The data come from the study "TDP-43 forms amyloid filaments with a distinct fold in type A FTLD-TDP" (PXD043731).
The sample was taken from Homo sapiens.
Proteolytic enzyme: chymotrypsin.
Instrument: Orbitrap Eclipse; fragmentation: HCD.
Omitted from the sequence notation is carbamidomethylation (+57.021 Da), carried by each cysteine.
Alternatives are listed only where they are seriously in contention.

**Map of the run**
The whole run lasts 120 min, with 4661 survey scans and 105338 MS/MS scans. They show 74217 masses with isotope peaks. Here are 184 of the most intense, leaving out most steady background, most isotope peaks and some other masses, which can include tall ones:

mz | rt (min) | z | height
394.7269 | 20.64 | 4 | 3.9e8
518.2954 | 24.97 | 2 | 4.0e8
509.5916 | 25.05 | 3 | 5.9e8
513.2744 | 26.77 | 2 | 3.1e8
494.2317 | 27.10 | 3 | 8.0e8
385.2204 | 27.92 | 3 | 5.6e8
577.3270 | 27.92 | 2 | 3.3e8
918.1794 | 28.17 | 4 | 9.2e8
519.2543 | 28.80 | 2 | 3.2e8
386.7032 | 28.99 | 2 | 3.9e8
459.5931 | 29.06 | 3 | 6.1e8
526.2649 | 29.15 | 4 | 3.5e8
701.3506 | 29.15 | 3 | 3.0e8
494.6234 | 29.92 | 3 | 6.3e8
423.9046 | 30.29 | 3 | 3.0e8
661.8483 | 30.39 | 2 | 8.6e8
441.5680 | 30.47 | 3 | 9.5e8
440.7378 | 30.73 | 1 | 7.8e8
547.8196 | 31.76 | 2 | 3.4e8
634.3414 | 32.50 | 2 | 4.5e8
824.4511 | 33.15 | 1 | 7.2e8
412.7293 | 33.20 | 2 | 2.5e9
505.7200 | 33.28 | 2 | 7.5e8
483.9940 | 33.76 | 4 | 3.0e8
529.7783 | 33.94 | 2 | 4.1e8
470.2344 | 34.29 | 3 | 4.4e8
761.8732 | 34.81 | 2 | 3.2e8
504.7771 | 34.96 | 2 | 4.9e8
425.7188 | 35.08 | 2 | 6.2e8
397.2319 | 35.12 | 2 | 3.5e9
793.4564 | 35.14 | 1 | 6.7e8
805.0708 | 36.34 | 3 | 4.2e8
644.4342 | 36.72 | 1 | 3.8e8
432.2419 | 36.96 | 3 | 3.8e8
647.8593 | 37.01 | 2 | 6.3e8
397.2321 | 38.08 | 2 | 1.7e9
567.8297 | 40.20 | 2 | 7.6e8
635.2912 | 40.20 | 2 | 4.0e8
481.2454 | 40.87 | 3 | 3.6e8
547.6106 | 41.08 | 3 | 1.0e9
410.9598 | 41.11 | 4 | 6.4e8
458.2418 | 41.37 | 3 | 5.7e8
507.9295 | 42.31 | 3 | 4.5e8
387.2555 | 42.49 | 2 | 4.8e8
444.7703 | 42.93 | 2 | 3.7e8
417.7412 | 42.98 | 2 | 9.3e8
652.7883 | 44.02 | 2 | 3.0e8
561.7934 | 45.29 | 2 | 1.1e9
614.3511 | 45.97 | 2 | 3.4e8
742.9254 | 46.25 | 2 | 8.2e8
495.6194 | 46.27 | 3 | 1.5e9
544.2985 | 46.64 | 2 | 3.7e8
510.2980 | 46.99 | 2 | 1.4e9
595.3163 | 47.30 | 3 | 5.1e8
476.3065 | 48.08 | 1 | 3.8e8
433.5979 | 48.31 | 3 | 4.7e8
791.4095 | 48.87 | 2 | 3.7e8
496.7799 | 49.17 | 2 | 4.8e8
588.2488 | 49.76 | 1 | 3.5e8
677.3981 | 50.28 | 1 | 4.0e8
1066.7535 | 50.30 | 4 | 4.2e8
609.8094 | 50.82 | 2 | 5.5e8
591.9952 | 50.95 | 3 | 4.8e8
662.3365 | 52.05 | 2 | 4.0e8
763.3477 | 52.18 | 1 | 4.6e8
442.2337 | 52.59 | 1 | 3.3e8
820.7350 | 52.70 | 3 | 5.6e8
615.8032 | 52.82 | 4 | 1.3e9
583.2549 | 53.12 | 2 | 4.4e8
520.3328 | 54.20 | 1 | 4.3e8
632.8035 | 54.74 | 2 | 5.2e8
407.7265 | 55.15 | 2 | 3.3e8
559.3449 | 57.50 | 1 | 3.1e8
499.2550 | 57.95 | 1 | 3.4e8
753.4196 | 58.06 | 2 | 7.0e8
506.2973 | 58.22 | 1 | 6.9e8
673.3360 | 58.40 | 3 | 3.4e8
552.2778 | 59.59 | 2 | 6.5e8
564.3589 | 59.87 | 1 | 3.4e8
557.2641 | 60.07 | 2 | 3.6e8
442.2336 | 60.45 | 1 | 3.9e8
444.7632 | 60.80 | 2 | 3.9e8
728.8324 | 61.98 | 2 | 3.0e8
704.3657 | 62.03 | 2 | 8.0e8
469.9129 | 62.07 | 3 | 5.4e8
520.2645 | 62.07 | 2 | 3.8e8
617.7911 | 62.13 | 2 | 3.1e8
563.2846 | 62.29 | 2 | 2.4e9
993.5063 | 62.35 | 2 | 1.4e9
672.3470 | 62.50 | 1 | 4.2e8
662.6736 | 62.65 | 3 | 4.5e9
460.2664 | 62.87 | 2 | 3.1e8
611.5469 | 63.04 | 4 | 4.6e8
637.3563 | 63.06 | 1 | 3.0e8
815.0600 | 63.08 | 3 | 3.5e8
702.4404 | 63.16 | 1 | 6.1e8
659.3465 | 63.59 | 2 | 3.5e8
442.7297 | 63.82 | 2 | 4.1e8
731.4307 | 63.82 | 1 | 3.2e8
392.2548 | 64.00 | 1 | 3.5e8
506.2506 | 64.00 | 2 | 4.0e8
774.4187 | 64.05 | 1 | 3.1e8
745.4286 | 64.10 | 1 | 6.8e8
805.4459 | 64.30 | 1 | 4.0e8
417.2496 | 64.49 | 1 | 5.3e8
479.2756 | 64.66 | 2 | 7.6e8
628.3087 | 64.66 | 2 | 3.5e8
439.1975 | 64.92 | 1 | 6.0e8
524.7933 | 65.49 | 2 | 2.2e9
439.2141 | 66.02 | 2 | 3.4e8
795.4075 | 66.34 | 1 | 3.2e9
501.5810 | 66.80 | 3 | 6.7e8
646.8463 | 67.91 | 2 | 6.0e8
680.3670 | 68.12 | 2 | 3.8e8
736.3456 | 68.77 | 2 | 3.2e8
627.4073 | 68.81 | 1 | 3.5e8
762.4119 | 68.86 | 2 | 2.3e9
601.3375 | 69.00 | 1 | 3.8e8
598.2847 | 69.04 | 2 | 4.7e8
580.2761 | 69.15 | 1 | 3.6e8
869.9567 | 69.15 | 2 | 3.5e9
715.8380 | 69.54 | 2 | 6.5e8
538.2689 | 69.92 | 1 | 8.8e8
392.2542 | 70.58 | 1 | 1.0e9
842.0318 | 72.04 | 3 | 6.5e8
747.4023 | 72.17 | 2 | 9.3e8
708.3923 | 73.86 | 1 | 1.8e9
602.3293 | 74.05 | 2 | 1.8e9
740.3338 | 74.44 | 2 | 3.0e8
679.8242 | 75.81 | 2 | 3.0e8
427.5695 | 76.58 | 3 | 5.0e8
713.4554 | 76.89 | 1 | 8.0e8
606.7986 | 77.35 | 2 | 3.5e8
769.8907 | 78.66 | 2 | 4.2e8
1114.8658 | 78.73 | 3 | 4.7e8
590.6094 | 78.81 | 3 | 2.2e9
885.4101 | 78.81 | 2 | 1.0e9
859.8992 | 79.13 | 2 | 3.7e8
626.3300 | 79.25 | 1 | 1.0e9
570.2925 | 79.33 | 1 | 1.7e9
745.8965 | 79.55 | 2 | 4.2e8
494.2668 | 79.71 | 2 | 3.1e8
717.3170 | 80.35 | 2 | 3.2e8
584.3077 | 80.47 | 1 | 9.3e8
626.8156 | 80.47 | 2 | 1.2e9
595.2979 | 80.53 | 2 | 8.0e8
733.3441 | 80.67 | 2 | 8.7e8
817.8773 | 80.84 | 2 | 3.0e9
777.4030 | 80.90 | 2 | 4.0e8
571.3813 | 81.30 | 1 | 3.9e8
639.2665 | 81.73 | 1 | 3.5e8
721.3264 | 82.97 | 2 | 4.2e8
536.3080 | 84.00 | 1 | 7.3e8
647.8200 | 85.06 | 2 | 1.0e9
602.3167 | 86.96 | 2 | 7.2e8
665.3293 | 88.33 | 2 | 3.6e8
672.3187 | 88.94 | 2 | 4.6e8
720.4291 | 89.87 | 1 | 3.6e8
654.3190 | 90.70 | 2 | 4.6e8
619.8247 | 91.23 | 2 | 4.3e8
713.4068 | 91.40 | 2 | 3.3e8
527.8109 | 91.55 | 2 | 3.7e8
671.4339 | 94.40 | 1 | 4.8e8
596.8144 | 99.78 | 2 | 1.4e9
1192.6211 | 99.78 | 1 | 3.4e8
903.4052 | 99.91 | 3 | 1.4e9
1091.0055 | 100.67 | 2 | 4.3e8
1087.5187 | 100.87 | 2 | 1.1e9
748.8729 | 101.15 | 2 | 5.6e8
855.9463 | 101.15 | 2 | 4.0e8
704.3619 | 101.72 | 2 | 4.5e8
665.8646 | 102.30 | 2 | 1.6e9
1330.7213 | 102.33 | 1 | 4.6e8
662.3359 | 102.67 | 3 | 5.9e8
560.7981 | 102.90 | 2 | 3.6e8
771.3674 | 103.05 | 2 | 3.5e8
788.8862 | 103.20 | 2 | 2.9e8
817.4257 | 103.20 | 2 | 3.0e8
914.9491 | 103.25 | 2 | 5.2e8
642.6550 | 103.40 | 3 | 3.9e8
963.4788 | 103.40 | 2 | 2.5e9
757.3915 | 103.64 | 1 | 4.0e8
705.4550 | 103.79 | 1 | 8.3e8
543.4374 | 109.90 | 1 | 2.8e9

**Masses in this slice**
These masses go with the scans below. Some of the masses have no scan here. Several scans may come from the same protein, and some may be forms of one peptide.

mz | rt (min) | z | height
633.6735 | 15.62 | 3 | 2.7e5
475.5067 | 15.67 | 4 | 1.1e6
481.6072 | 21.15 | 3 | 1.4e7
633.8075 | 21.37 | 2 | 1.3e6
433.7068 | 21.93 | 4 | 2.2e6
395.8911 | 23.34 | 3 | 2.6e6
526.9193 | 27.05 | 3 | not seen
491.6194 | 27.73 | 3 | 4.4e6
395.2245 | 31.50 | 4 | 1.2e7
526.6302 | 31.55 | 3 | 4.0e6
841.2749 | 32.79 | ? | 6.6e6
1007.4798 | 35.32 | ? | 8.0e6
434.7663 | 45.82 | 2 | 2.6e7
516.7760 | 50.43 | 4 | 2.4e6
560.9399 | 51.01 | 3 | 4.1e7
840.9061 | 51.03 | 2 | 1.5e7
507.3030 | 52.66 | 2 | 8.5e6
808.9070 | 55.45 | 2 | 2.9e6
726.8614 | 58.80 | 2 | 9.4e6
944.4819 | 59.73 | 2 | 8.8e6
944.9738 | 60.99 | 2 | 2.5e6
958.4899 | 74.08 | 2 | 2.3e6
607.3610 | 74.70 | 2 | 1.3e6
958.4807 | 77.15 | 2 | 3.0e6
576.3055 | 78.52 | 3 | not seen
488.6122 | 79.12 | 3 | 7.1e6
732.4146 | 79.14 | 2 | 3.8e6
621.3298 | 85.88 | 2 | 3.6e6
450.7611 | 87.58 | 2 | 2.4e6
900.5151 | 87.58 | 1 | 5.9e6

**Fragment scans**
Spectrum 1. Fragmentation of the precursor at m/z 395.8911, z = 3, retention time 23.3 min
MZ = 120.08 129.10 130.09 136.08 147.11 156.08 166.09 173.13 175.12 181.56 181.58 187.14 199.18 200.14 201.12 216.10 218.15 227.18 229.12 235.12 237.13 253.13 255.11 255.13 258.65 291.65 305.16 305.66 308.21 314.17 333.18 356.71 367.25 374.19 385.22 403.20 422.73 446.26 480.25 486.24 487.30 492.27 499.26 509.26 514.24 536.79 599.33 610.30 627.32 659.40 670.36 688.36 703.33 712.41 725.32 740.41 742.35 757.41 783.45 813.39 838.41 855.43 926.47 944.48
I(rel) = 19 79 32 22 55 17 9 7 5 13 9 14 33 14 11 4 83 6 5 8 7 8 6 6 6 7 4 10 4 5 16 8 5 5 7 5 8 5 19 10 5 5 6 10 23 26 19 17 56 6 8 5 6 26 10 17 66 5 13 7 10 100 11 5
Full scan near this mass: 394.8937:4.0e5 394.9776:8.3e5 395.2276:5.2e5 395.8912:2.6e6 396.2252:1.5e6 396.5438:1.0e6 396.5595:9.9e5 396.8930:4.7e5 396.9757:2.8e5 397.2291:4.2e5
Hits:
#1 LLDRGGQIDAK, very strong, 99%
Fragment assignments:
| m/z | ion |
|---|---|
| 147.11 | y1 |
| 218.15 | y2 |
| 333.18 | y3 |
| 446.26 | y4 |
| 688.36 | y7 |
| 422.73 | y8++ |
| 480.25 | y9++ |
| 536.79 | y10++ |
| 227.18 | b2 |
| 740.41 | b7 |
| 129.10 | y1-H2O |
| 130.09 | y1-NH3 |
| 200.14 | y2-H2O |
| 201.12 | y2-NH3 |
| 199.18 | a2 |
| 712.41 | a7 |
| 385.22 | internal LDR |

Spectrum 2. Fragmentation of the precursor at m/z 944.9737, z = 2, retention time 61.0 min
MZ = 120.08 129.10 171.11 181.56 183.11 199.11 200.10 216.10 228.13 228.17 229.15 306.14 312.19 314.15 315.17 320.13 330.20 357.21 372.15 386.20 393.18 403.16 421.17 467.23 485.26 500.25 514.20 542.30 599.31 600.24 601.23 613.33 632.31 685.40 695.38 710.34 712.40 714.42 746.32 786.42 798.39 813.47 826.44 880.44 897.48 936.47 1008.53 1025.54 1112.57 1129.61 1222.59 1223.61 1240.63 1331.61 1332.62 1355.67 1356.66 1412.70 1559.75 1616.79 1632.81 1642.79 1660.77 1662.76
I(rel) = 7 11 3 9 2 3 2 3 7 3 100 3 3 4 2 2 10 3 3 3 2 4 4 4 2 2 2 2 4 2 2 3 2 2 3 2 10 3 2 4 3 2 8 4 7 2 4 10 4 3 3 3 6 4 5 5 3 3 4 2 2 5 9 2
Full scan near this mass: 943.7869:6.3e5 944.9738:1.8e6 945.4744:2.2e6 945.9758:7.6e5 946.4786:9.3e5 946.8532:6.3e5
Hits:
#1 VKEGANINAQSQN[Deamidated]GFTPL, very strong, 98%
Fragment assignments:
| m/z | ion |
|---|---|
| 229.15 | y2 |
| 330.20 | y3 |
| 228.17 | b2 |
| 357.21 | b3 |
| 599.31 | b6 |
| 712.40 | b7 |
| 826.44 | b8 |
| 897.48 | b9 |
| 1025.54 | b10 |
| 1112.57 | b11 |
| 1240.63 | b12 |
| 1355.67 | b13 |
| 1412.70 | b14 |
| 1559.75 | b15 |
| 1660.77 | b16 |
| 312.19 | y3-H2O |
| 695.38 | b7-NH3 |
| 880.44 | b9-NH3 |
| 1223.61 | b12-NH3 |
| 1642.79 | b16-H2O |
| 936.47 | precursor-NH3++ |
| 171.11 | internal TP-CO |
| 199.11 | internal TP |
| 200.10 | internal AQ |
| 216.10 | internal QS |
| 228.13 | internal NI |
| 306.14 | internal GFT |
| 314.15 | internal NAQ |
| 315.17 | internal KEG |
| 320.13 | internal N[Deamidated]GF |
| 372.15 | internal EGAN |
| 386.20 | internal KEGA |
| 421.17 | internal N[Deamidated]GFT |
| 120.08 | immonium F |

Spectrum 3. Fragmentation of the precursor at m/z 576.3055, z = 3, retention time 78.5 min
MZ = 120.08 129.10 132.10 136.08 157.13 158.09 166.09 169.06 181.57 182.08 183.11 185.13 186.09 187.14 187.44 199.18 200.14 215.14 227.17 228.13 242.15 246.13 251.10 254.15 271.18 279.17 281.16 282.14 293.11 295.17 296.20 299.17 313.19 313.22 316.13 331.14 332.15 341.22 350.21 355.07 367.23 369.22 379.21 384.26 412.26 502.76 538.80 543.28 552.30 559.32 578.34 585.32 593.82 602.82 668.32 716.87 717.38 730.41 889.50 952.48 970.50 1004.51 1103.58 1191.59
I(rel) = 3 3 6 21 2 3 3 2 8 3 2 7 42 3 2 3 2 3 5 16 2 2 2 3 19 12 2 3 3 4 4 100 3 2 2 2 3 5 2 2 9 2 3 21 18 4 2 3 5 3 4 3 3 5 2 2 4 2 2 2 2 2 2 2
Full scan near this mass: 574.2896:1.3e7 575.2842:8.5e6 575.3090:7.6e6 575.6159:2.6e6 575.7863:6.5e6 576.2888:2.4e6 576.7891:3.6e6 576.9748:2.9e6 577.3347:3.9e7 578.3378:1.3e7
Hits:
#1 LQHKAPVDDVTLDYL, very strong, 99%
Fragment assignments:
| m/z | ion |
|---|---|
| 132.10 | y1 |
| 295.17 | y2 |
| 242.15 | b2 |
| 379.21 | b3 |
| 578.34 | b5 |
| 1004.51 | b9 |
| 502.76 | b9++ |
| 1103.58 | b10 |
| 552.30 | b10++ |
| 602.82 | b11++ |
| 716.87 | b13++ |
| 281.16 | b5-NH3++ |
| 543.28 | b10-H2O++ |
| 593.82 | b11-H2O++ |
| 136.08 | immonium Y |

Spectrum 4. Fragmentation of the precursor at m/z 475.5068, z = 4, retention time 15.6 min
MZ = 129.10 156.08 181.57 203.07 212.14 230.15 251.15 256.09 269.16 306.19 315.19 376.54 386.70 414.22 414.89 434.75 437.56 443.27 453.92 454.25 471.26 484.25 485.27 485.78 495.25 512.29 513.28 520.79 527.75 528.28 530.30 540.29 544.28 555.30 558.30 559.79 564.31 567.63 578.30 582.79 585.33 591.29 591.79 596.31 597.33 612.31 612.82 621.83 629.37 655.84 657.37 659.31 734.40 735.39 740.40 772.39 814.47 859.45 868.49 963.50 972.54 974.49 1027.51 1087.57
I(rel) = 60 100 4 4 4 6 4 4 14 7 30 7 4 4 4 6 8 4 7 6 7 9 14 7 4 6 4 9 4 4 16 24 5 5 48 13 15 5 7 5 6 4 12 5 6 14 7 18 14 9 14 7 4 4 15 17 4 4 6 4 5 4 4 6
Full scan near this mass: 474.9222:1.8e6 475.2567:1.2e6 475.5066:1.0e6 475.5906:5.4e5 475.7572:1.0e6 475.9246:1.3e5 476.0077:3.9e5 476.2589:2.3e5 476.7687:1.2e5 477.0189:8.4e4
Hits:
#1 LGRGSSVDSATKKGNTALH, very strong, 99%
Fragment assignments:
| m/z | ion |
|---|---|
| 156.08 | y1 |
| 269.16 | y2 |
| 612.31 | y6 |
| 740.40 | y7 |
| 868.49 | y8 |
| 434.75 | y8++ |
| 485.27 | y9++ |
| 520.79 | y10++ |
| 564.31 | y11++ |
| 376.54 | y11+++ |
| 621.83 | y12++ |
| 414.89 | y12+++ |
| 471.26 | b5 |
| 558.30 | b6 |
| 657.37 | b7 |
| 772.39 | b8 |
| 386.70 | b8++ |
| 544.28 | b17+++ |
| 251.15 | y2-H2O |
| 512.29 | y10-NH3++ |
| 555.30 | y11-H2O++ |
| 612.82 | y12-H2O++ |
| 540.29 | b6-H2O |
| 443.27 | a5 |
| 530.30 | a6 |
| 629.37 | a7 |
| 203.07 | internal DS |
| 212.14 | internal TK-H2O |
| 230.15 | internal TK |

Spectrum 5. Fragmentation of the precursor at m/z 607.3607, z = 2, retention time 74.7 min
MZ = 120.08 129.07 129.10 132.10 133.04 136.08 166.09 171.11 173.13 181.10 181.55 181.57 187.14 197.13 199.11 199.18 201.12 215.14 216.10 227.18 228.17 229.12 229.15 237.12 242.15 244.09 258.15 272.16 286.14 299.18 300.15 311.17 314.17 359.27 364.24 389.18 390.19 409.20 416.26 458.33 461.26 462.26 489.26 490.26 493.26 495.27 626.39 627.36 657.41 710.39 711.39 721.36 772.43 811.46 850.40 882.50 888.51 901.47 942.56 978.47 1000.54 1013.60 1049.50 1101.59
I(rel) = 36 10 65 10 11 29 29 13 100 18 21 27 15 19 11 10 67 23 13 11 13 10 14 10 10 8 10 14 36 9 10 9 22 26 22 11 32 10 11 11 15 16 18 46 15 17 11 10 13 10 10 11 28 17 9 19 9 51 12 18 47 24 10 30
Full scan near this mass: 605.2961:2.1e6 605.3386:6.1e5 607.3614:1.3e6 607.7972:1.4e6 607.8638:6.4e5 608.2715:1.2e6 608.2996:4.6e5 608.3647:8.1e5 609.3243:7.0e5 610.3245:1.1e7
Hits:
#1 SLAGQAEVVKVL, strong, 85%
#2 other, very weak, 15%
Fragment assignments:
| m/z | ion |
|---|---|
| 132.10 | y1 |
| 359.27 | y3 |
| 458.33 | y4 |
| 942.56 | y9 |
| 1013.60 | y10 |
| 201.12 | b2 |
| 272.16 | b3 |
| 311.17 | b4-H2O |
| 173.13 | a2 |
| 242.15 | internal LAG |
| 300.15 | internal AEV |

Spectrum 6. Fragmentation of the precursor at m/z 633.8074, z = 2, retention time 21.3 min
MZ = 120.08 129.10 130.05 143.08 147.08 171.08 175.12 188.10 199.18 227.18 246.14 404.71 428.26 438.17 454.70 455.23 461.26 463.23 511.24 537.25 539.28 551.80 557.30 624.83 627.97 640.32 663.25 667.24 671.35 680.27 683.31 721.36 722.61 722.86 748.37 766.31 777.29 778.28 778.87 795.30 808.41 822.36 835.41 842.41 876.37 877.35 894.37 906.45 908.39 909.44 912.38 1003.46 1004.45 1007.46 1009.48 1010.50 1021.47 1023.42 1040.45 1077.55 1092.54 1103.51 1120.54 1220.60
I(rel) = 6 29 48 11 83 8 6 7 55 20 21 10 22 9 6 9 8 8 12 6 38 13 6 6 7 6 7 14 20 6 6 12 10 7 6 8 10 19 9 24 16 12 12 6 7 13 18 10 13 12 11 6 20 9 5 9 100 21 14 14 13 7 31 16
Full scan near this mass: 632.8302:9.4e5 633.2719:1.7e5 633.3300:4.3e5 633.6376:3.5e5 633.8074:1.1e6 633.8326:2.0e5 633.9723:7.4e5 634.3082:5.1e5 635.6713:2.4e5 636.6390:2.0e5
Hits:
#1 LLQNDHNADVQ, very strong, 99%
Fragment assignments:
| m/z | ion |
|---|---|
| 147.08 | y1 |
| 246.14 | y2 |
| 683.31 | y6 |
| 912.38 | y8 |
| 1040.45 | y9 |
| 227.18 | b2 |
| 721.36 | b6 |
| 835.41 | b7 |
| 906.45 | b8 |
| 1021.47 | b9 |
| 511.24 | b9++ |
| 1120.54 | b10 |
| 130.05 | y1-NH3 |
| 894.37 | y8-H2O |
| 1023.42 | y9-NH3 |
| 1003.46 | b9-H2O |
| 1004.45 | b9-NH3 |
| 1103.51 | b10-NH3 |
| 199.18 | a2 |
| 1092.54 | a10 |
| 438.17 | internal DHNA |

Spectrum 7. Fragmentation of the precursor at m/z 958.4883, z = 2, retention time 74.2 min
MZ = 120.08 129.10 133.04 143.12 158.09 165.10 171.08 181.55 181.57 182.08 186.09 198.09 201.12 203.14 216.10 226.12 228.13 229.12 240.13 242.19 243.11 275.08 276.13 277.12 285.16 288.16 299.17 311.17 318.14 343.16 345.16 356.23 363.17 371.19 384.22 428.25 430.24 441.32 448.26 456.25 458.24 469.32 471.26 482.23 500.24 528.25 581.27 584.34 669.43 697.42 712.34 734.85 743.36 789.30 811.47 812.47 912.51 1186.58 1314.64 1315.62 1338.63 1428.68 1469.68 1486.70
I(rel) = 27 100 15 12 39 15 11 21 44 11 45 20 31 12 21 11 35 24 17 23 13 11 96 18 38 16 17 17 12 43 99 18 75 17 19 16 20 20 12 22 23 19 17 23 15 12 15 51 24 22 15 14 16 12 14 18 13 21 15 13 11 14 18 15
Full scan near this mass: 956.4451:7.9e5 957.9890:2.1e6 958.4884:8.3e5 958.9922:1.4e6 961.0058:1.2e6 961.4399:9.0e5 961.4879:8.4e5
Hits:
#1 LKGGIDINTCNQNGLNAL via the M+1 peak, very strong, 98%
Fragment assignments:
| m/z | ion |
|---|---|
| 203.14 | y2 |
| 242.19 | b2 |
| 356.23 | b4 |
| 469.32 | b5 |
| 584.34 | b6 |
| 697.42 | b7 |
| 811.47 | b8 |
| 912.51 | b9 |
| 1186.58 | b11 |
| 1314.64 | b12 |
| 1428.68 | b13 |
| 743.36 | b14++ |
| 299.17 | y3-H2O |
| 734.85 | b14-NH3++ |
| 441.32 | a5 |
| 669.43 | a7 |
| 133.04 | immonium C(cam) |
| 812.47 | b8 13C |

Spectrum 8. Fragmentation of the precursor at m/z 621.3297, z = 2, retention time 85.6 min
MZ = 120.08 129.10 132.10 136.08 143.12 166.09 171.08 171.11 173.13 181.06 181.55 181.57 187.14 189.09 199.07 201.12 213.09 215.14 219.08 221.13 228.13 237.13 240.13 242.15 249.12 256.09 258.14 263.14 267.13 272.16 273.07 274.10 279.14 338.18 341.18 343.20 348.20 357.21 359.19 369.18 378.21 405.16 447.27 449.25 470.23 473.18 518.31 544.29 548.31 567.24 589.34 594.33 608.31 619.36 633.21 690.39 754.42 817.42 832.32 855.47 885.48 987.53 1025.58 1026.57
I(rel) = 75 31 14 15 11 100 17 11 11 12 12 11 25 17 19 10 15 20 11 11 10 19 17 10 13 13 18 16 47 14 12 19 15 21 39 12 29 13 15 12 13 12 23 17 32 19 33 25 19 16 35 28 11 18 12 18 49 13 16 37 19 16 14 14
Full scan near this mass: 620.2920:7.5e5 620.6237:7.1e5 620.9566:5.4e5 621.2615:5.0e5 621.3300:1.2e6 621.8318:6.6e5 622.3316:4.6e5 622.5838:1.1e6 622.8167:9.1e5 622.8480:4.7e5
Hits:
#1 ESGLTPIHVAAF, very strong, 99%
Fragment assignments:
| m/z | ion |
|---|---|
| 166.09 | y1 |
| 237.13 | y2 |
| 544.29 | y5 |
| 754.42 | y7 |
| 855.47 | y8 |
| 1025.58 | y10 |
| 274.10 | b3 |
| 199.07 | b2-H2O |
| 256.09 | b3-H2O |
| 369.18 | b4-H2O |
| 470.23 | b5-H2O |
| 817.42 | b8-H2O |
| 987.53 | b10-H2O |
| 189.09 | a2 |
| 240.13 | internal SGL-H2O |
| 242.15 | internal VAA |
| 258.14 | internal SGL |
| 272.16 | internal GLT |
| 348.20 | internal PIH |
| 447.27 | internal PIHV |
| 449.25 | internal TPIH |
| 518.31 | internal PIHVA |
| 589.34 | internal PIHVAA |
| 120.08 | immonium F |

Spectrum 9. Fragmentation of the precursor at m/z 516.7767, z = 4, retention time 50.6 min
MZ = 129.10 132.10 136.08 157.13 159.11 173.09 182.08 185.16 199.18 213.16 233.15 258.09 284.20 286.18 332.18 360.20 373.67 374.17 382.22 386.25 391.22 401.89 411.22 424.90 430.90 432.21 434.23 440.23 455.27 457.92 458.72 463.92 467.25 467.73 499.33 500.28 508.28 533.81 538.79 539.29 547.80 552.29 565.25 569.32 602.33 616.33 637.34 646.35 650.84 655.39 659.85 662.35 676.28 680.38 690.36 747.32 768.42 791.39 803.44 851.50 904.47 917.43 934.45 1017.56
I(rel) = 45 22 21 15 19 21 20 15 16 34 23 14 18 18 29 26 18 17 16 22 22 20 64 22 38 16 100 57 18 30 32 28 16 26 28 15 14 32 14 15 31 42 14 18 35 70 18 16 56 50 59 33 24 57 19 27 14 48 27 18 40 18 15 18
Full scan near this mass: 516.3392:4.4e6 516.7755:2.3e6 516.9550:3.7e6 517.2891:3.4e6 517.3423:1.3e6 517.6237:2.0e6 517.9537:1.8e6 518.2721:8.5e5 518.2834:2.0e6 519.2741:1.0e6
Hits:
#1 QQGHNQAVAILLENDTKGK, strong, 90%
Fragment assignments:
| m/z | ion |
|---|---|
| 662.35 | y6 |
| 791.39 | y7 |
| 904.47 | y8 |
| 1017.56 | y9 |
| 565.25 | b5 |
| 432.21 | b8++ |
| 934.45 | b9 |
| 467.73 | b9++ |
| 129.10 | y1-H2O |
| 500.28 | y9-H2O++ |
| 676.28 | b6-NH3 |
| 747.32 | b7-NH3 |
| 373.67 | b7-H2O++ |
| 374.17 | b7-NH3++ |
| 917.43 | b9-NH3 |
| 458.72 | b9-H2O++ |

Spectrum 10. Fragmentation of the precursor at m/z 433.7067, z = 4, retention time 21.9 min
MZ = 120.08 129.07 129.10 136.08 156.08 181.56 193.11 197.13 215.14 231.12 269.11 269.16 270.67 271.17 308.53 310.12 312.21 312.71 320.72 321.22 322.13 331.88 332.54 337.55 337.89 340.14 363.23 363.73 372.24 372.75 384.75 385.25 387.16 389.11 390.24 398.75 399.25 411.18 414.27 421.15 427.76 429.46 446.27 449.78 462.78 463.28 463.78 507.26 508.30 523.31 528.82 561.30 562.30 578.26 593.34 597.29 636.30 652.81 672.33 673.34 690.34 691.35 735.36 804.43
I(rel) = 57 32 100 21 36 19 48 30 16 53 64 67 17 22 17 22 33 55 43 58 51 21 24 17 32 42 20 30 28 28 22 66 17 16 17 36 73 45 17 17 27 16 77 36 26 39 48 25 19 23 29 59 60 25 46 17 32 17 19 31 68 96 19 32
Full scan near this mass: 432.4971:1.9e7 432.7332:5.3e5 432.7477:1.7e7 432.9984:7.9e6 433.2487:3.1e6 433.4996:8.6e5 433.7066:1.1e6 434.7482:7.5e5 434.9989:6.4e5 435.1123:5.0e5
Hits:
#1 HMAAQGDHVECVKHL, strong, 90%
Fragment assignments:
| m/z | ion |
|---|---|
| 269.16 | y2 |
| 597.29 | y10++ |
| 269.11 | b2 |
| 340.14 | b3 |
| 411.18 | b4 |
| 652.81 | y11-NH3++ |
| 322.13 | b3-H2O |

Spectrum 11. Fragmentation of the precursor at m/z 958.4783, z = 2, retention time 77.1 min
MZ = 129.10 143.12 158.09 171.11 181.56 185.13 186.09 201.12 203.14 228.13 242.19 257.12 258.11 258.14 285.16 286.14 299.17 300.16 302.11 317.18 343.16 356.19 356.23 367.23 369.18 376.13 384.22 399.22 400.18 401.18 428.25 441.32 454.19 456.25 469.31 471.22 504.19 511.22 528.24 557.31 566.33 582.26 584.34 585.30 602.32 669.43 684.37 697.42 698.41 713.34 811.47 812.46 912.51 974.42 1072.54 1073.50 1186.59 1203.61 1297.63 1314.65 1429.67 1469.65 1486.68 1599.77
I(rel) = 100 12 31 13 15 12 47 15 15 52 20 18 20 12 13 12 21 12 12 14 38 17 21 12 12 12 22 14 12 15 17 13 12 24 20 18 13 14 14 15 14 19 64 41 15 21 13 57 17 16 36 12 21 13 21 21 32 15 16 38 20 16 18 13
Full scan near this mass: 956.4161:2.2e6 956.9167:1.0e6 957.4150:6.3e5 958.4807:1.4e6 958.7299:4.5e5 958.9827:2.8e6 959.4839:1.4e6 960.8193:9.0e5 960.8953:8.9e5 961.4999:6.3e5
Hits:
#1 LKGGIDINTCNQN[Deamidated]GLNAL, very strong, 98%
Fragment assignments:
| m/z | ion |
|---|---|
| 203.14 | y2 |
| 317.18 | y3 |
| 602.32 | y6 |
| 242.19 | b2 |
| 356.23 | b4 |
| 469.31 | b5 |
| 584.34 | b6 |
| 697.42 | b7 |
| 811.47 | b8 |
| 912.51 | b9 |
| 1072.54 | b10 |
| 1186.59 | b11 |
| 1314.65 | b12 |
| 1429.67 | b13 |
| 1486.68 | b14 |
| 1599.77 | b15 |
| 185.13 | y2-H2O |
| 299.17 | y3-H2O |
| 300.16 | y3-NH3 |
| 566.33 | b6-H2O |
| 1297.63 | b12-NH3 |
| 1469.65 | b14-NH3 |
| 441.32 | a5 |
| 669.43 | a7 |
| 228.13 | internal GGI |
| 285.16 | internal GLN |
| 286.14 | internal GID |
| 343.16 | internal DIN |
| 356.19 | internal GLNA |
| 376.13 | internal NTC |
| 399.22 | internal GIDI |
| 400.18 | internal N[Deamidated]GLN |
| 456.25 | internal IDIN |
| 504.19 | internal TCNQ |

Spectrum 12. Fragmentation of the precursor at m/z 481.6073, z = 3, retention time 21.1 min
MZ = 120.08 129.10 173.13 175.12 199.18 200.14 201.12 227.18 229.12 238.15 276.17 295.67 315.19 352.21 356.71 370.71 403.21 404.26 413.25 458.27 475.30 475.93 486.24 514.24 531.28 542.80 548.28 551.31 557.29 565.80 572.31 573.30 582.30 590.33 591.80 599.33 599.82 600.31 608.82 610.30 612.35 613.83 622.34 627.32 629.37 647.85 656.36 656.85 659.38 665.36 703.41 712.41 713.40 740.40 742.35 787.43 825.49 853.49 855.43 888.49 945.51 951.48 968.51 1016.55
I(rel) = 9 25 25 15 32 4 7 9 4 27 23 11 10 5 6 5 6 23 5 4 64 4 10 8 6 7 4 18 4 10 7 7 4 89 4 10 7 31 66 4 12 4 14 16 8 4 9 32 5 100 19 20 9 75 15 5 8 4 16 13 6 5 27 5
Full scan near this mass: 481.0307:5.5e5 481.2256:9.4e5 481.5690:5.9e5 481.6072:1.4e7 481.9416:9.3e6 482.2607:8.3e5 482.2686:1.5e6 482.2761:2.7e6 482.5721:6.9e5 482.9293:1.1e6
Against scan 1, the neutral mass is about 257.15 Da heavier. Recurring here: scan 1's b2 and b7. Shifted by that mass: that scan's y1 to 404.26 (y3 here), y2 to 475.30 (y4 here), y3 to 590.33 (y5 here), y4 to 703.41 (y6 here), y7 to 945.51 (y9 here).
Hits:
#1 LLDRGGQIDAKTR, very strong, 99%
Fragment assignments:
| m/z | ion |
|---|---|
| 175.12 | y1 |
| 276.17 | y2 |
| 404.26 | y3 |
| 475.30 | y4 |
| 238.15 | y4++ |
| 590.33 | y5 |
| 295.67 | y5++ |
| 703.41 | y6 |
| 352.21 | y6++ |
| 888.49 | y8 |
| 945.51 | y9 |
| 551.31 | y10++ |
| 608.82 | y11++ |
| 665.36 | y12++ |
| 227.18 | b2 |
| 612.35 | b6 |
| 740.40 | b7 |
| 370.71 | b7++ |
| 853.49 | b8 |
| 968.51 | b9 |
| 458.27 | y4-NH3 |
| 572.31 | y5-H2O |
| 573.30 | y5-NH3 |
| 542.80 | y10-NH3++ |
| 599.82 | y11-H2O++ |
| 600.31 | y11-NH3++ |
| 656.36 | y12-H2O++ |
| 656.85 | y12-NH3++ |
| 199.18 | a2 |
| 712.41 | a7 |
| 825.49 | a8 |
| 475.93 | precursor-NH3+++ |
| 200.14 | internal AK |
| 201.12 | internal LD-CO |
| 229.12 | internal LD |

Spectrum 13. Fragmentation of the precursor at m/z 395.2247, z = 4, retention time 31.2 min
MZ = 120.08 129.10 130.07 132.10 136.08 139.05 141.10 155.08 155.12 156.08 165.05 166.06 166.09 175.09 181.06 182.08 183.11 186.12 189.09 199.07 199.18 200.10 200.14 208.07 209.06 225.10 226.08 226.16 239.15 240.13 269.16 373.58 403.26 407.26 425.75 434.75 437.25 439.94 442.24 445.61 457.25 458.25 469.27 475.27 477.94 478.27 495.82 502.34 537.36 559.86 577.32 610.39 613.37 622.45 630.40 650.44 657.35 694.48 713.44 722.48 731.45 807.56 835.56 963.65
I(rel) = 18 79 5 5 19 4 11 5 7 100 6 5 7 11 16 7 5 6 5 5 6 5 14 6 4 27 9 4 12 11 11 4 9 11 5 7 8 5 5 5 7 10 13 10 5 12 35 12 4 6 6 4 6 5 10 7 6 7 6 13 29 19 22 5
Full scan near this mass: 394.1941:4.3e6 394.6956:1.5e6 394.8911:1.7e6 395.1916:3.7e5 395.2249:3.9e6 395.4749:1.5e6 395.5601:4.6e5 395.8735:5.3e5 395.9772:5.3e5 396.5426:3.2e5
Hits:
#1 ENDTKGKVRLPALH, very strong, 99%
Fragment assignments:
| m/z | ion |
|---|---|
| 156.08 | y1 |
| 269.16 | y2 |
| 437.25 | y4 |
| 403.26 | y7++ |
| 495.82 | y9++ |
| 559.86 | y10++ |
| 373.58 | y10+++ |
| 610.39 | y11++ |
| 407.26 | y11+++ |
| 445.61 | y12+++ |
| 226.08 | b2-H2O |

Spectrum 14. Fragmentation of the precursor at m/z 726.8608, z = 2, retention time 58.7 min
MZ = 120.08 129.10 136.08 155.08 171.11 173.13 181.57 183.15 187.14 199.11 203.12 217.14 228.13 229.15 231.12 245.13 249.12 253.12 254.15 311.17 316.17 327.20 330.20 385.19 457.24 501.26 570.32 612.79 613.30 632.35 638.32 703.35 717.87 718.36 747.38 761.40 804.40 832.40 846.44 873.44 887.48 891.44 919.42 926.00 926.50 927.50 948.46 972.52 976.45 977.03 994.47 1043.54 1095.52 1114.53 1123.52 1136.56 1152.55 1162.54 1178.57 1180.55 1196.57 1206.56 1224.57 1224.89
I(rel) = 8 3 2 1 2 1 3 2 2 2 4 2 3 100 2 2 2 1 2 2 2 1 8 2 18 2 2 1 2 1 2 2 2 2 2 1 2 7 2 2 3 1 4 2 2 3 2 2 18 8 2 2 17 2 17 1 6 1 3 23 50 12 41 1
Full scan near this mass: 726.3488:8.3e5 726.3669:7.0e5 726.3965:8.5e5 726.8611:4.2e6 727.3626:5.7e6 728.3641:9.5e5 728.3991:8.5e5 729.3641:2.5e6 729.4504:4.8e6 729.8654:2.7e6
Hits:
#1 MVNRTTESGFTPL, very strong, 99%
Fragment assignments:
| m/z | ion |
|---|---|
| 229.15 | y2 |
| 330.20 | y3 |
| 231.12 | b2 |
| 501.26 | b4 |
| 703.35 | b6 |
| 832.40 | b7 |
| 919.42 | b8 |
| 976.45 | b9 |
| 1123.52 | b10 |
| 1224.57 | b11 |
| 612.79 | b11++ |
| 1206.56 | b11-H2O |
| 203.12 | a2 |
| 804.40 | a7 |
| 891.44 | a8 |
| 948.46 | a9 |
| 1095.52 | a10 |
| 1196.57 | a11 |
| 171.11 | internal TP-CO |
| 199.11 | internal TP |
| 249.12 | internal FT |
| 120.08 | immonium F |

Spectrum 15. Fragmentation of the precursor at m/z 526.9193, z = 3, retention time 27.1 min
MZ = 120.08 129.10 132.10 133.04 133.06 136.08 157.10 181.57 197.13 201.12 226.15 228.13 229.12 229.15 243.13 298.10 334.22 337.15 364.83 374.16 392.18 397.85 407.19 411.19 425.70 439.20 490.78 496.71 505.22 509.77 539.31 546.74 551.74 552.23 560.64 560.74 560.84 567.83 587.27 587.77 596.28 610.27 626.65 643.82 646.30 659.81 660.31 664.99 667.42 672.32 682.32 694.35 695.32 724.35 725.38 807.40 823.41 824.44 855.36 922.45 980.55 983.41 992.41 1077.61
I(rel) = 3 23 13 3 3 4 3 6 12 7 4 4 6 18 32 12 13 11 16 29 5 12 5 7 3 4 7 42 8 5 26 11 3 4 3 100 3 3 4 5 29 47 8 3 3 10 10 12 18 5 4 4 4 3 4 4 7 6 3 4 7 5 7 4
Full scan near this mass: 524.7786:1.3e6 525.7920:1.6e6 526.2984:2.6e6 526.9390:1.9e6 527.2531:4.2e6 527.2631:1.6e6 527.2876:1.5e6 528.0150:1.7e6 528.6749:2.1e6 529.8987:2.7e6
Hits:
#1 HCAARSGHDQVVEL, very strong, 99%
Fragment assignments:
| m/z | ion |
|---|---|
| 132.10 | y1 |
| 298.10 | b2 |
| 596.28 | b5 |
| 439.20 | b8++ |
| 992.41 | b9 |
| 496.71 | b9++ |
| 560.74 | b10++ |
| 610.27 | b11++ |
| 659.81 | b12++ |
| 243.13 | y2-H2O |
| 551.74 | b10-H2O++ |
| 552.23 | b10-NH3++ |
| 201.12 | internal VE-CO |
| 229.12 | internal VE |
| 133.04 | immonium C(cam) |
| 660.31 | b12++ 13C |
Likely also present: VGACNPPTDPGRKPL/3 at m/z 526.94, with b2 157.10, b3 228.13, y2 229.15, y6 667.42, y9 980.55, y10 1077.61

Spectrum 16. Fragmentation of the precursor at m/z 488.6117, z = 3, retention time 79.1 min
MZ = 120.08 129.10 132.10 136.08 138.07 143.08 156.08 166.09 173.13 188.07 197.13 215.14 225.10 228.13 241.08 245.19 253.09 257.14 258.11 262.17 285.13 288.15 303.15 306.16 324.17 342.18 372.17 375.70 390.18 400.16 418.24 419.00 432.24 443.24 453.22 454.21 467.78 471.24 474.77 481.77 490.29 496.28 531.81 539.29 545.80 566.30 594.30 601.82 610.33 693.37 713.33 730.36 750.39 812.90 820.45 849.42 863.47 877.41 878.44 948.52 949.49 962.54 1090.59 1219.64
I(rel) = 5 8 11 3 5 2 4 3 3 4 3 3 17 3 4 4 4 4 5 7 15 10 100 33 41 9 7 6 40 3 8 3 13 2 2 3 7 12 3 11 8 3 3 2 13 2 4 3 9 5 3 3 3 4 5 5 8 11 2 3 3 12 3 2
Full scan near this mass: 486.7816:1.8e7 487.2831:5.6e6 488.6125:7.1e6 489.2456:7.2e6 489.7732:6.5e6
Hits:
#1 AAKEGHVGLVQELL, very strong, 99%
Fragment assignments:
| m/z | ion |
|---|---|
| 132.10 | y1 |
| 245.19 | y2 |
| 143.08 | b2 |
| 594.30 | b6 |
| 693.37 | b7 |
| 750.39 | b8 |
| 375.70 | b8++ |
| 863.47 | b9 |
| 432.24 | b9++ |
| 962.54 | b10 |
| 481.77 | b10++ |
| 1090.59 | b11 |
| 545.80 | b11++ |
| 1219.64 | b12 |
| 610.33 | b12++ |
| 601.82 | b12-NH3++ |
| 566.30 | a6 |

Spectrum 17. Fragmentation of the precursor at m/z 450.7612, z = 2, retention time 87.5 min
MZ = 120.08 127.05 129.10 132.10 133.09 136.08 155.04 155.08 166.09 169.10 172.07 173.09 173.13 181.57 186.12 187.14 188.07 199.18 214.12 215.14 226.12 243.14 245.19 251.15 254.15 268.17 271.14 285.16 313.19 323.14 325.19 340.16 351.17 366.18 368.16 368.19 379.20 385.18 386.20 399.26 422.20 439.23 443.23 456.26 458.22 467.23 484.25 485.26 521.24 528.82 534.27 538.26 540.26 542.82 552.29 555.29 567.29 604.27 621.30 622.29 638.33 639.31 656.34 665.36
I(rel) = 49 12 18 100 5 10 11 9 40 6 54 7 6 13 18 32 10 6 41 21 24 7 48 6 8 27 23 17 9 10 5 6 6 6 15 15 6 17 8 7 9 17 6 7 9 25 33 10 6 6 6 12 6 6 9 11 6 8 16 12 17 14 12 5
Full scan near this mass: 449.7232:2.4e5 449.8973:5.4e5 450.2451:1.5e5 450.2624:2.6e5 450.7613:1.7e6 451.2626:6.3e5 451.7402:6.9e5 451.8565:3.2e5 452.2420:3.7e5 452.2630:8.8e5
Hits:
#1 GNVNVATLL, very strong, 99%
Fragment assignments:
| m/z | ion |
|---|---|
| 132.10 | y1 |
| 245.19 | y2 |
| 172.07 | b2 |
| 271.14 | b3 |
| 385.18 | b4 |
| 484.25 | b5 |
| 555.29 | b6 |
| 656.34 | b7 |
| 399.26 | y4-H2O |
| 155.04 | b2-NH3 |
| 368.16 | b4-NH3 |
| 467.23 | b5-NH3 |
| 538.26 | b6-NH3 |
| 638.33 | b7-H2O |
| 639.31 | b7-NH3 |
| 243.14 | a3 |
| 456.26 | a5 |
| 155.08 | internal AT-H2O |
| 173.09 | internal AT |
| 186.12 | internal NV-CO |
| 187.14 | internal TL-CO |
| 214.12 | internal NV |
| 215.14 | internal TL |
| 285.16 | internal NVA |
| 313.19 | internal VNV |
| 386.20 | internal NVAT |

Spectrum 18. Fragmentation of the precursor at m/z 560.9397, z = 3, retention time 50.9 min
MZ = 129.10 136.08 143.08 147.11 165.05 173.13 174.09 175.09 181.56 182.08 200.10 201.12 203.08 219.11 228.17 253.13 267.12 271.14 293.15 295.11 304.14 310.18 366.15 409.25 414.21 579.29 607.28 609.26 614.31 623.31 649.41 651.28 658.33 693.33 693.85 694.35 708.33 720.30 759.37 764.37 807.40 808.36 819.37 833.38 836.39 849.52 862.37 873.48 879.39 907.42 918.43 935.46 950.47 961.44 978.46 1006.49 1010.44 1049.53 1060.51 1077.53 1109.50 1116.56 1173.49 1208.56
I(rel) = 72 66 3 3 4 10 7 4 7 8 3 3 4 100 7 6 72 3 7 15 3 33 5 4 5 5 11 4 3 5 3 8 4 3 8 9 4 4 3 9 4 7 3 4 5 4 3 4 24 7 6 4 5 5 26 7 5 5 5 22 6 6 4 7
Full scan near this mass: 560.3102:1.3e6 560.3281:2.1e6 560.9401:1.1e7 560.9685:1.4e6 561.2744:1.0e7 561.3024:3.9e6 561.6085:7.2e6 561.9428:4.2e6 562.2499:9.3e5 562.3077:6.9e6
Hits:
#1 YMAAQENHIDVVKY, very strong, 99%
Fragment assignments:
| m/z | ion |
|---|---|
| 182.08 | y1 |
| 310.18 | y2 |
| 409.25 | y3 |
| 873.48 | y7 |
| 1116.56 | y9 |
| 658.33 | y11++ |
| 693.85 | y12++ |
| 759.37 | y13++ |
| 295.11 | b2 |
| 366.15 | b3 |
| 1173.49 | b10 |
| 293.15 | y2-NH3 |
| 614.31 | y10-NH3++ |
| 267.12 | a2 |
| 271.14 | internal AAQ |
| 136.08 | immonium Y |
| 694.35 | y12++ 13C |

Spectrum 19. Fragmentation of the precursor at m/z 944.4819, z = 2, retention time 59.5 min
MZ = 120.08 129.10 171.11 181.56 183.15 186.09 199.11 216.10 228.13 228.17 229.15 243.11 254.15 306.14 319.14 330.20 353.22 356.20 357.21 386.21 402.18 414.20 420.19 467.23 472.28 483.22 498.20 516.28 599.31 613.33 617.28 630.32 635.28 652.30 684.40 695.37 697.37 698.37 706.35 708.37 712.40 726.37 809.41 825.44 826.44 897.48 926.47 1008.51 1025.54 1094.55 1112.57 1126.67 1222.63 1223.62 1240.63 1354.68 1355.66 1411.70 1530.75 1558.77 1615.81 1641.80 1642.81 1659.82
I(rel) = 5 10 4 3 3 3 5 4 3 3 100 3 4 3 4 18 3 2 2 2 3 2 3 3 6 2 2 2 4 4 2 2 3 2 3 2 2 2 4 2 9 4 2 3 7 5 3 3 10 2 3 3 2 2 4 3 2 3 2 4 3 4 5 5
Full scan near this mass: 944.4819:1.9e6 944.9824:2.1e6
Compared with scan 2, the neutral mass is about 0.98 Da lighter. Recurring here: scan 2's b7, b8, b9, b10, b11, b12, y2 and y3. Moved by the same mass: that scan's b13 to 1354.68, b14 to 1411.70, b15 to 1558.77, b16 to 1659.82.
Hits:
#1 VKEGANINAQSQNGFTPL, very strong, 98%
Fragment assignments:
| m/z | ion |
|---|---|
| 229.15 | y2 |
| 330.20 | y3 |
| 228.17 | b2 |
| 357.21 | b3 |
| 712.40 | b7 |
| 826.44 | b8 |
| 897.48 | b9 |
| 1025.54 | b10 |
| 1112.57 | b11 |
| 1240.63 | b12 |
| 1354.68 | b13 |
| 1411.70 | b14 |
| 706.35 | b14++ |
| 1558.77 | b15 |
| 1659.82 | b16 |
| 516.28 | y5-H2O |
| 630.32 | y6-H2O |
| 695.37 | b7-NH3 |
| 1008.51 | b10-NH3 |
| 1222.63 | b12-H2O |
| 1223.62 | b12-NH3 |
| 1641.80 | b16-H2O |
| 684.40 | a7 |
| 171.11 | internal TP-CO |
| 186.09 | internal AN |
| 199.11 | internal TP |
| 216.10 | internal QS |
| 228.13 | internal NI |
| 243.11 | internal QN |
| 306.14 | internal GFT |
| 319.14 | internal NGF |
| 356.20 | internal GANI |
| 386.21 | internal KEGA |
| 420.19 | internal NGFT |
| 120.08 | immonium F |
| 1642.81 | b16-H2O 13C |

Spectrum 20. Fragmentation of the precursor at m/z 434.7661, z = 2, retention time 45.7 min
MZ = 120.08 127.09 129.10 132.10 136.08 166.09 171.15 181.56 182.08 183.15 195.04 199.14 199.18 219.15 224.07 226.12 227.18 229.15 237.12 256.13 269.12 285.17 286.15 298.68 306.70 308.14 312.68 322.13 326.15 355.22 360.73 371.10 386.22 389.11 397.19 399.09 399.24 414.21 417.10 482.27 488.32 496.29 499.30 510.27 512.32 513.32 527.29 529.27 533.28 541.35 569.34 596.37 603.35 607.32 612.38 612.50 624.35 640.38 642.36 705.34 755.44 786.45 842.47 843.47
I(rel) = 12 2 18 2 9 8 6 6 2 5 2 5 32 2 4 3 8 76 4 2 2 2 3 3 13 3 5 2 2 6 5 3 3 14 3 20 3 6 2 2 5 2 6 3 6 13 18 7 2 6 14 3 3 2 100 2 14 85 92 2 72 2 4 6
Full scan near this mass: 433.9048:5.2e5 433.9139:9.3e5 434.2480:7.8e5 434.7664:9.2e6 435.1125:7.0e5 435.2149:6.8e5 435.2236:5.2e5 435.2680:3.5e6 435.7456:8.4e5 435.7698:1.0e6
Hits:
#1 LLERGAPL, very strong, 99%
Fragment assignments:
| m/z | ion |
|---|---|
| 132.10 | y1 |
| 229.15 | y2 |
| 513.32 | y5 |
| 642.36 | y6 |
| 755.44 | y7 |
| 227.18 | b2 |
| 512.32 | b4 |
| 569.34 | b5 |
| 640.38 | b6 |
| 496.29 | y5-NH3 |
| 624.35 | y6-H2O |
| 312.68 | y6-H2O++ |
| 199.18 | a2 |
| 541.35 | a5 |
| 612.38 | a6 |
| 226.12 | internal GAP |
| 285.17 | internal RGA |
| 286.15 | internal ER |
| 399.24 | internal LER |
| 414.21 | internal ERGA |

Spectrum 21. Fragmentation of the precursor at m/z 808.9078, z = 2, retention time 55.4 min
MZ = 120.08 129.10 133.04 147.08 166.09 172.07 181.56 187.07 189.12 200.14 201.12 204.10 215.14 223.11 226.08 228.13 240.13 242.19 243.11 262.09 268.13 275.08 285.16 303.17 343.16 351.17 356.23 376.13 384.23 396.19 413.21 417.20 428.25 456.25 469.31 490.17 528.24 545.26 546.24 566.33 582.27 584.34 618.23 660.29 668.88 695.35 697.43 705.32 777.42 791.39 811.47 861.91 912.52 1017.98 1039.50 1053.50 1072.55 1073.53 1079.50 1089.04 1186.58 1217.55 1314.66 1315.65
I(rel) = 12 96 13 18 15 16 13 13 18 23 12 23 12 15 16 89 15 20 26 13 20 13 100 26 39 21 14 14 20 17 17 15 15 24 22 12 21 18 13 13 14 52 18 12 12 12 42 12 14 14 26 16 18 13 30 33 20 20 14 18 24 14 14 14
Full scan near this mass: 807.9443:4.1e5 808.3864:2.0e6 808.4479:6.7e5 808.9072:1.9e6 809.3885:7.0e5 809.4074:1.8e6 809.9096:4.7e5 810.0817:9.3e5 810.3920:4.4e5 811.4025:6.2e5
Relative to scan 11, the neutral mass is about 299.14 Da lighter. The peaks in common include that scan's b5, b6, b7, b8, b9, b10, b11 and b12. Shifted by that mass: scan 11's y6 to 303.17 (y3 here).
Hits:
#1 LKGGIDINTCNQNGL, very strong, 99%
Fragment assignments:
| m/z | ion |
|---|---|
| 189.12 | y2 |
| 303.17 | y3 |
| 242.19 | b2 |
| 356.23 | b4 |
| 469.31 | b5 |
| 584.34 | b6 |
| 697.43 | b7 |
| 811.47 | b8 |
| 912.52 | b9 |
| 1072.55 | b10 |
| 1186.58 | b11 |
| 1314.66 | b12 |
| 285.16 | y3-H2O |
| 413.21 | y4-H2O |
| 528.24 | y5-NH3 |
| 566.33 | b6-H2O |
| 228.13 | internal GGI |
| 343.16 | internal DIN |
| 376.13 | internal NTC |
| 456.25 | internal IDIN |
| 490.17 | internal NTCN |
| 133.04 | immonium C(cam) |

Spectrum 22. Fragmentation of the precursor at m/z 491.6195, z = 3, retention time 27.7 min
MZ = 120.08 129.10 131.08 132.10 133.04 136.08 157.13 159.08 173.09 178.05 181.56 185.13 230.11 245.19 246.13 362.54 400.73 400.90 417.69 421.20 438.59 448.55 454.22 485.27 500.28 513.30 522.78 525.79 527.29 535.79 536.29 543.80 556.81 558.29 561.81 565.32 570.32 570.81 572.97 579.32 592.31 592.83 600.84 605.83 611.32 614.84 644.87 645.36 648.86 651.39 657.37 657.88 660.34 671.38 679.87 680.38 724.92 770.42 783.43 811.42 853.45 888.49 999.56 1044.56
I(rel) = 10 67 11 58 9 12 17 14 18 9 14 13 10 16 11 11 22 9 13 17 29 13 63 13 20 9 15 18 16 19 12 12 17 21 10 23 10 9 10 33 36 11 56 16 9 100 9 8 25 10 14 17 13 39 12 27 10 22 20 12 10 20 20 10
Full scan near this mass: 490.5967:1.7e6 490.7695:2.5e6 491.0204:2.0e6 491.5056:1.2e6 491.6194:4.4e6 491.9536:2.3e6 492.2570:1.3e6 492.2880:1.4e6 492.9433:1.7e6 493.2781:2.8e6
Hits:
#1 IAARKDDTKSAALL, very strong, 99%
Fragment assignments:
| m/z | ion |
|---|---|
| 132.10 | y1 |
| 245.19 | y2 |
| 644.87 | y12++ |
| 680.38 | y13++ |
| 185.13 | b2 |
| 770.42 | b7 |
| 999.56 | b9 |
| 500.28 | b9++ |
| 543.80 | b10++ |
| 579.32 | b11++ |
| 614.84 | b12++ |
| 671.38 | b13++ |
| 400.73 | y8-H2O++ |
| 1044.56 | y10-NH3 |
| 522.78 | y10-NH3++ |
| 600.84 | y11-NH3++ |
| 853.45 | b8-H2O |
| 570.32 | b11-H2O++ |
| 570.81 | b11-NH3++ |
| 605.83 | b12-H2O++ |
| 157.13 | a2 |
| 131.08 | internal SA-CO |
| 159.08 | internal SA |
| 230.11 | internal SAA |

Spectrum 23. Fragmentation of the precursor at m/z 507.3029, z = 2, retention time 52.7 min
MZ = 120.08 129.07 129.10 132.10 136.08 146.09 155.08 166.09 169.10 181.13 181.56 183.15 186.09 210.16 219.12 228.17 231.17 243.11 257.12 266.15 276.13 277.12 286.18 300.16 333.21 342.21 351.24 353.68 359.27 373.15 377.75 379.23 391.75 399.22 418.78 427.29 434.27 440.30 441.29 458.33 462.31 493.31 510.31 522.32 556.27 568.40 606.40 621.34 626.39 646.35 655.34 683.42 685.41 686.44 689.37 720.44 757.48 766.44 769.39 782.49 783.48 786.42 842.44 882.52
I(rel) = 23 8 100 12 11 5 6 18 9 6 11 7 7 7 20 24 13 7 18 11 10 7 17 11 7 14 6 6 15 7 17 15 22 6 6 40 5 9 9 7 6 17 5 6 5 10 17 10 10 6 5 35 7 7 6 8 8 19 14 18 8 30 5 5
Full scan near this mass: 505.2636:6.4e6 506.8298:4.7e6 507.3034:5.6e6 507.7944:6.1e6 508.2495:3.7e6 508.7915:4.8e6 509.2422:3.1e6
Relative to scan 5, the neutral mass is about 200.12 Da lighter. Recurring here: that scan's y1, y3 and y4.
Hits:
#1 AGQAEVVKVL, strong, 90%
Fragment assignments:
| m/z | ion |
|---|---|
| 132.10 | y1 |
| 231.17 | y2 |
| 359.27 | y3 |
| 458.33 | y4 |
| 686.44 | y6 |
| 757.48 | y7 |
| 129.07 | b2 |
| 257.12 | b3 |
| 556.27 | b6 |
| 655.34 | b7 |
| 434.27 | y8-H2O++ |
Likely also present: KVPPAINQF/2 at m/z 507.29, with y1 166.09, b2 228.17, b5 493.31, b6 606.40, y6 689.37, b7 720.44, y7 786.42

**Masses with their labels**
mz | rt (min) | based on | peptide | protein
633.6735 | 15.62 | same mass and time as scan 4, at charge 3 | LGRGSSVDSATKKGNTALH | ANK2
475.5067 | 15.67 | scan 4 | LGRGSSVDSATKKGNTALH | ANK2
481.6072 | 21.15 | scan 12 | LLDRGGQIDAKTR | ANK2
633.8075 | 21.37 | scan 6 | LLQNDHNADVQ | ANK2
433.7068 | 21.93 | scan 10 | HMAAQGDHVECVKHL | ANK2
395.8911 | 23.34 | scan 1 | LLDRGGQIDAK | ANK2
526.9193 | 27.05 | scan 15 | HCAARSGHDQVVEL | ANK2
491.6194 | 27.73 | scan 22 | IAARKDDTKSAALL | ANK2
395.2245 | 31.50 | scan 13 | ENDTKGKVRLPALH | ANK2 (or a close relative)
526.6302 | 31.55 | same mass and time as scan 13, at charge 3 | ENDTKGKVRLPALH | ANK2 (or a close relative)
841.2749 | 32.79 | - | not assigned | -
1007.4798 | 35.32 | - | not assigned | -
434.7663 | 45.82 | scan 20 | LLERGAPL | ANK2
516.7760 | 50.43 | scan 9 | QQGHNQAVAILLENDTKGK | ANK2
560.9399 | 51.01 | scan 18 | YMAAQENHIDVVKY | ANK2
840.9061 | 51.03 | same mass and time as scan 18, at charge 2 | YMAAQENHIDVVKY | ANK2
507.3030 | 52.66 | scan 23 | AGQAEVVKVL | ANK2 (or a close relative)
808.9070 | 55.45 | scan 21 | LKGGIDINTCNQNGL | ANK2
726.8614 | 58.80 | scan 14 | MVNRTTESGFTPL | ANK2
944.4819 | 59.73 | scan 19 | VKEGANINAQSQNGFTPL | ANK2
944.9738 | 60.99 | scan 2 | VKEGANINAQSQN[Deamidated]GFTPL | ANK2
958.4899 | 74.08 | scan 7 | LKGGIDINTCNQNGLNAL via the M+1 peak | ANK2
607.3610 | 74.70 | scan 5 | SLAGQAEVVKVL | ANK2 (or a close relative)
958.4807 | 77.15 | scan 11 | LKGGIDINTCNQN[Deamidated]GLNAL | ANK2
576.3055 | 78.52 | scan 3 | LQHKAPVDDVTLDYL | ANK2
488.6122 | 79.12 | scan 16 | AAKEGHVGLVQELL | ANK2
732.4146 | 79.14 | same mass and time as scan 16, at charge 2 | AAKEGHVGLVQELL | ANK2
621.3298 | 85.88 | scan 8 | ESGLTPIHVAAF | ANK2 (or a close relative)
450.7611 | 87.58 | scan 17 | GNVNVATLL | ANK2
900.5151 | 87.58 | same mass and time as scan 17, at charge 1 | GNVNVATLL | ANK2

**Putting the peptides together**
- Scans 1, 2, 3, 4, 5, 6, 7, 8, 9, 10, 11, 12, 13, 14, 15, 16, 17, 18, 19, 20, 21, 22 and 23: 21 peptides of Ankyrin-2 (ANK2, Q01484). These scans cover residues 51-68, 71-102, 105-148, 172-221, 225-237, 244-252, 285-297, 304-325, 337-366 and 429-440 of its 3957 residues. 4 of the peptides could also come from a close relative.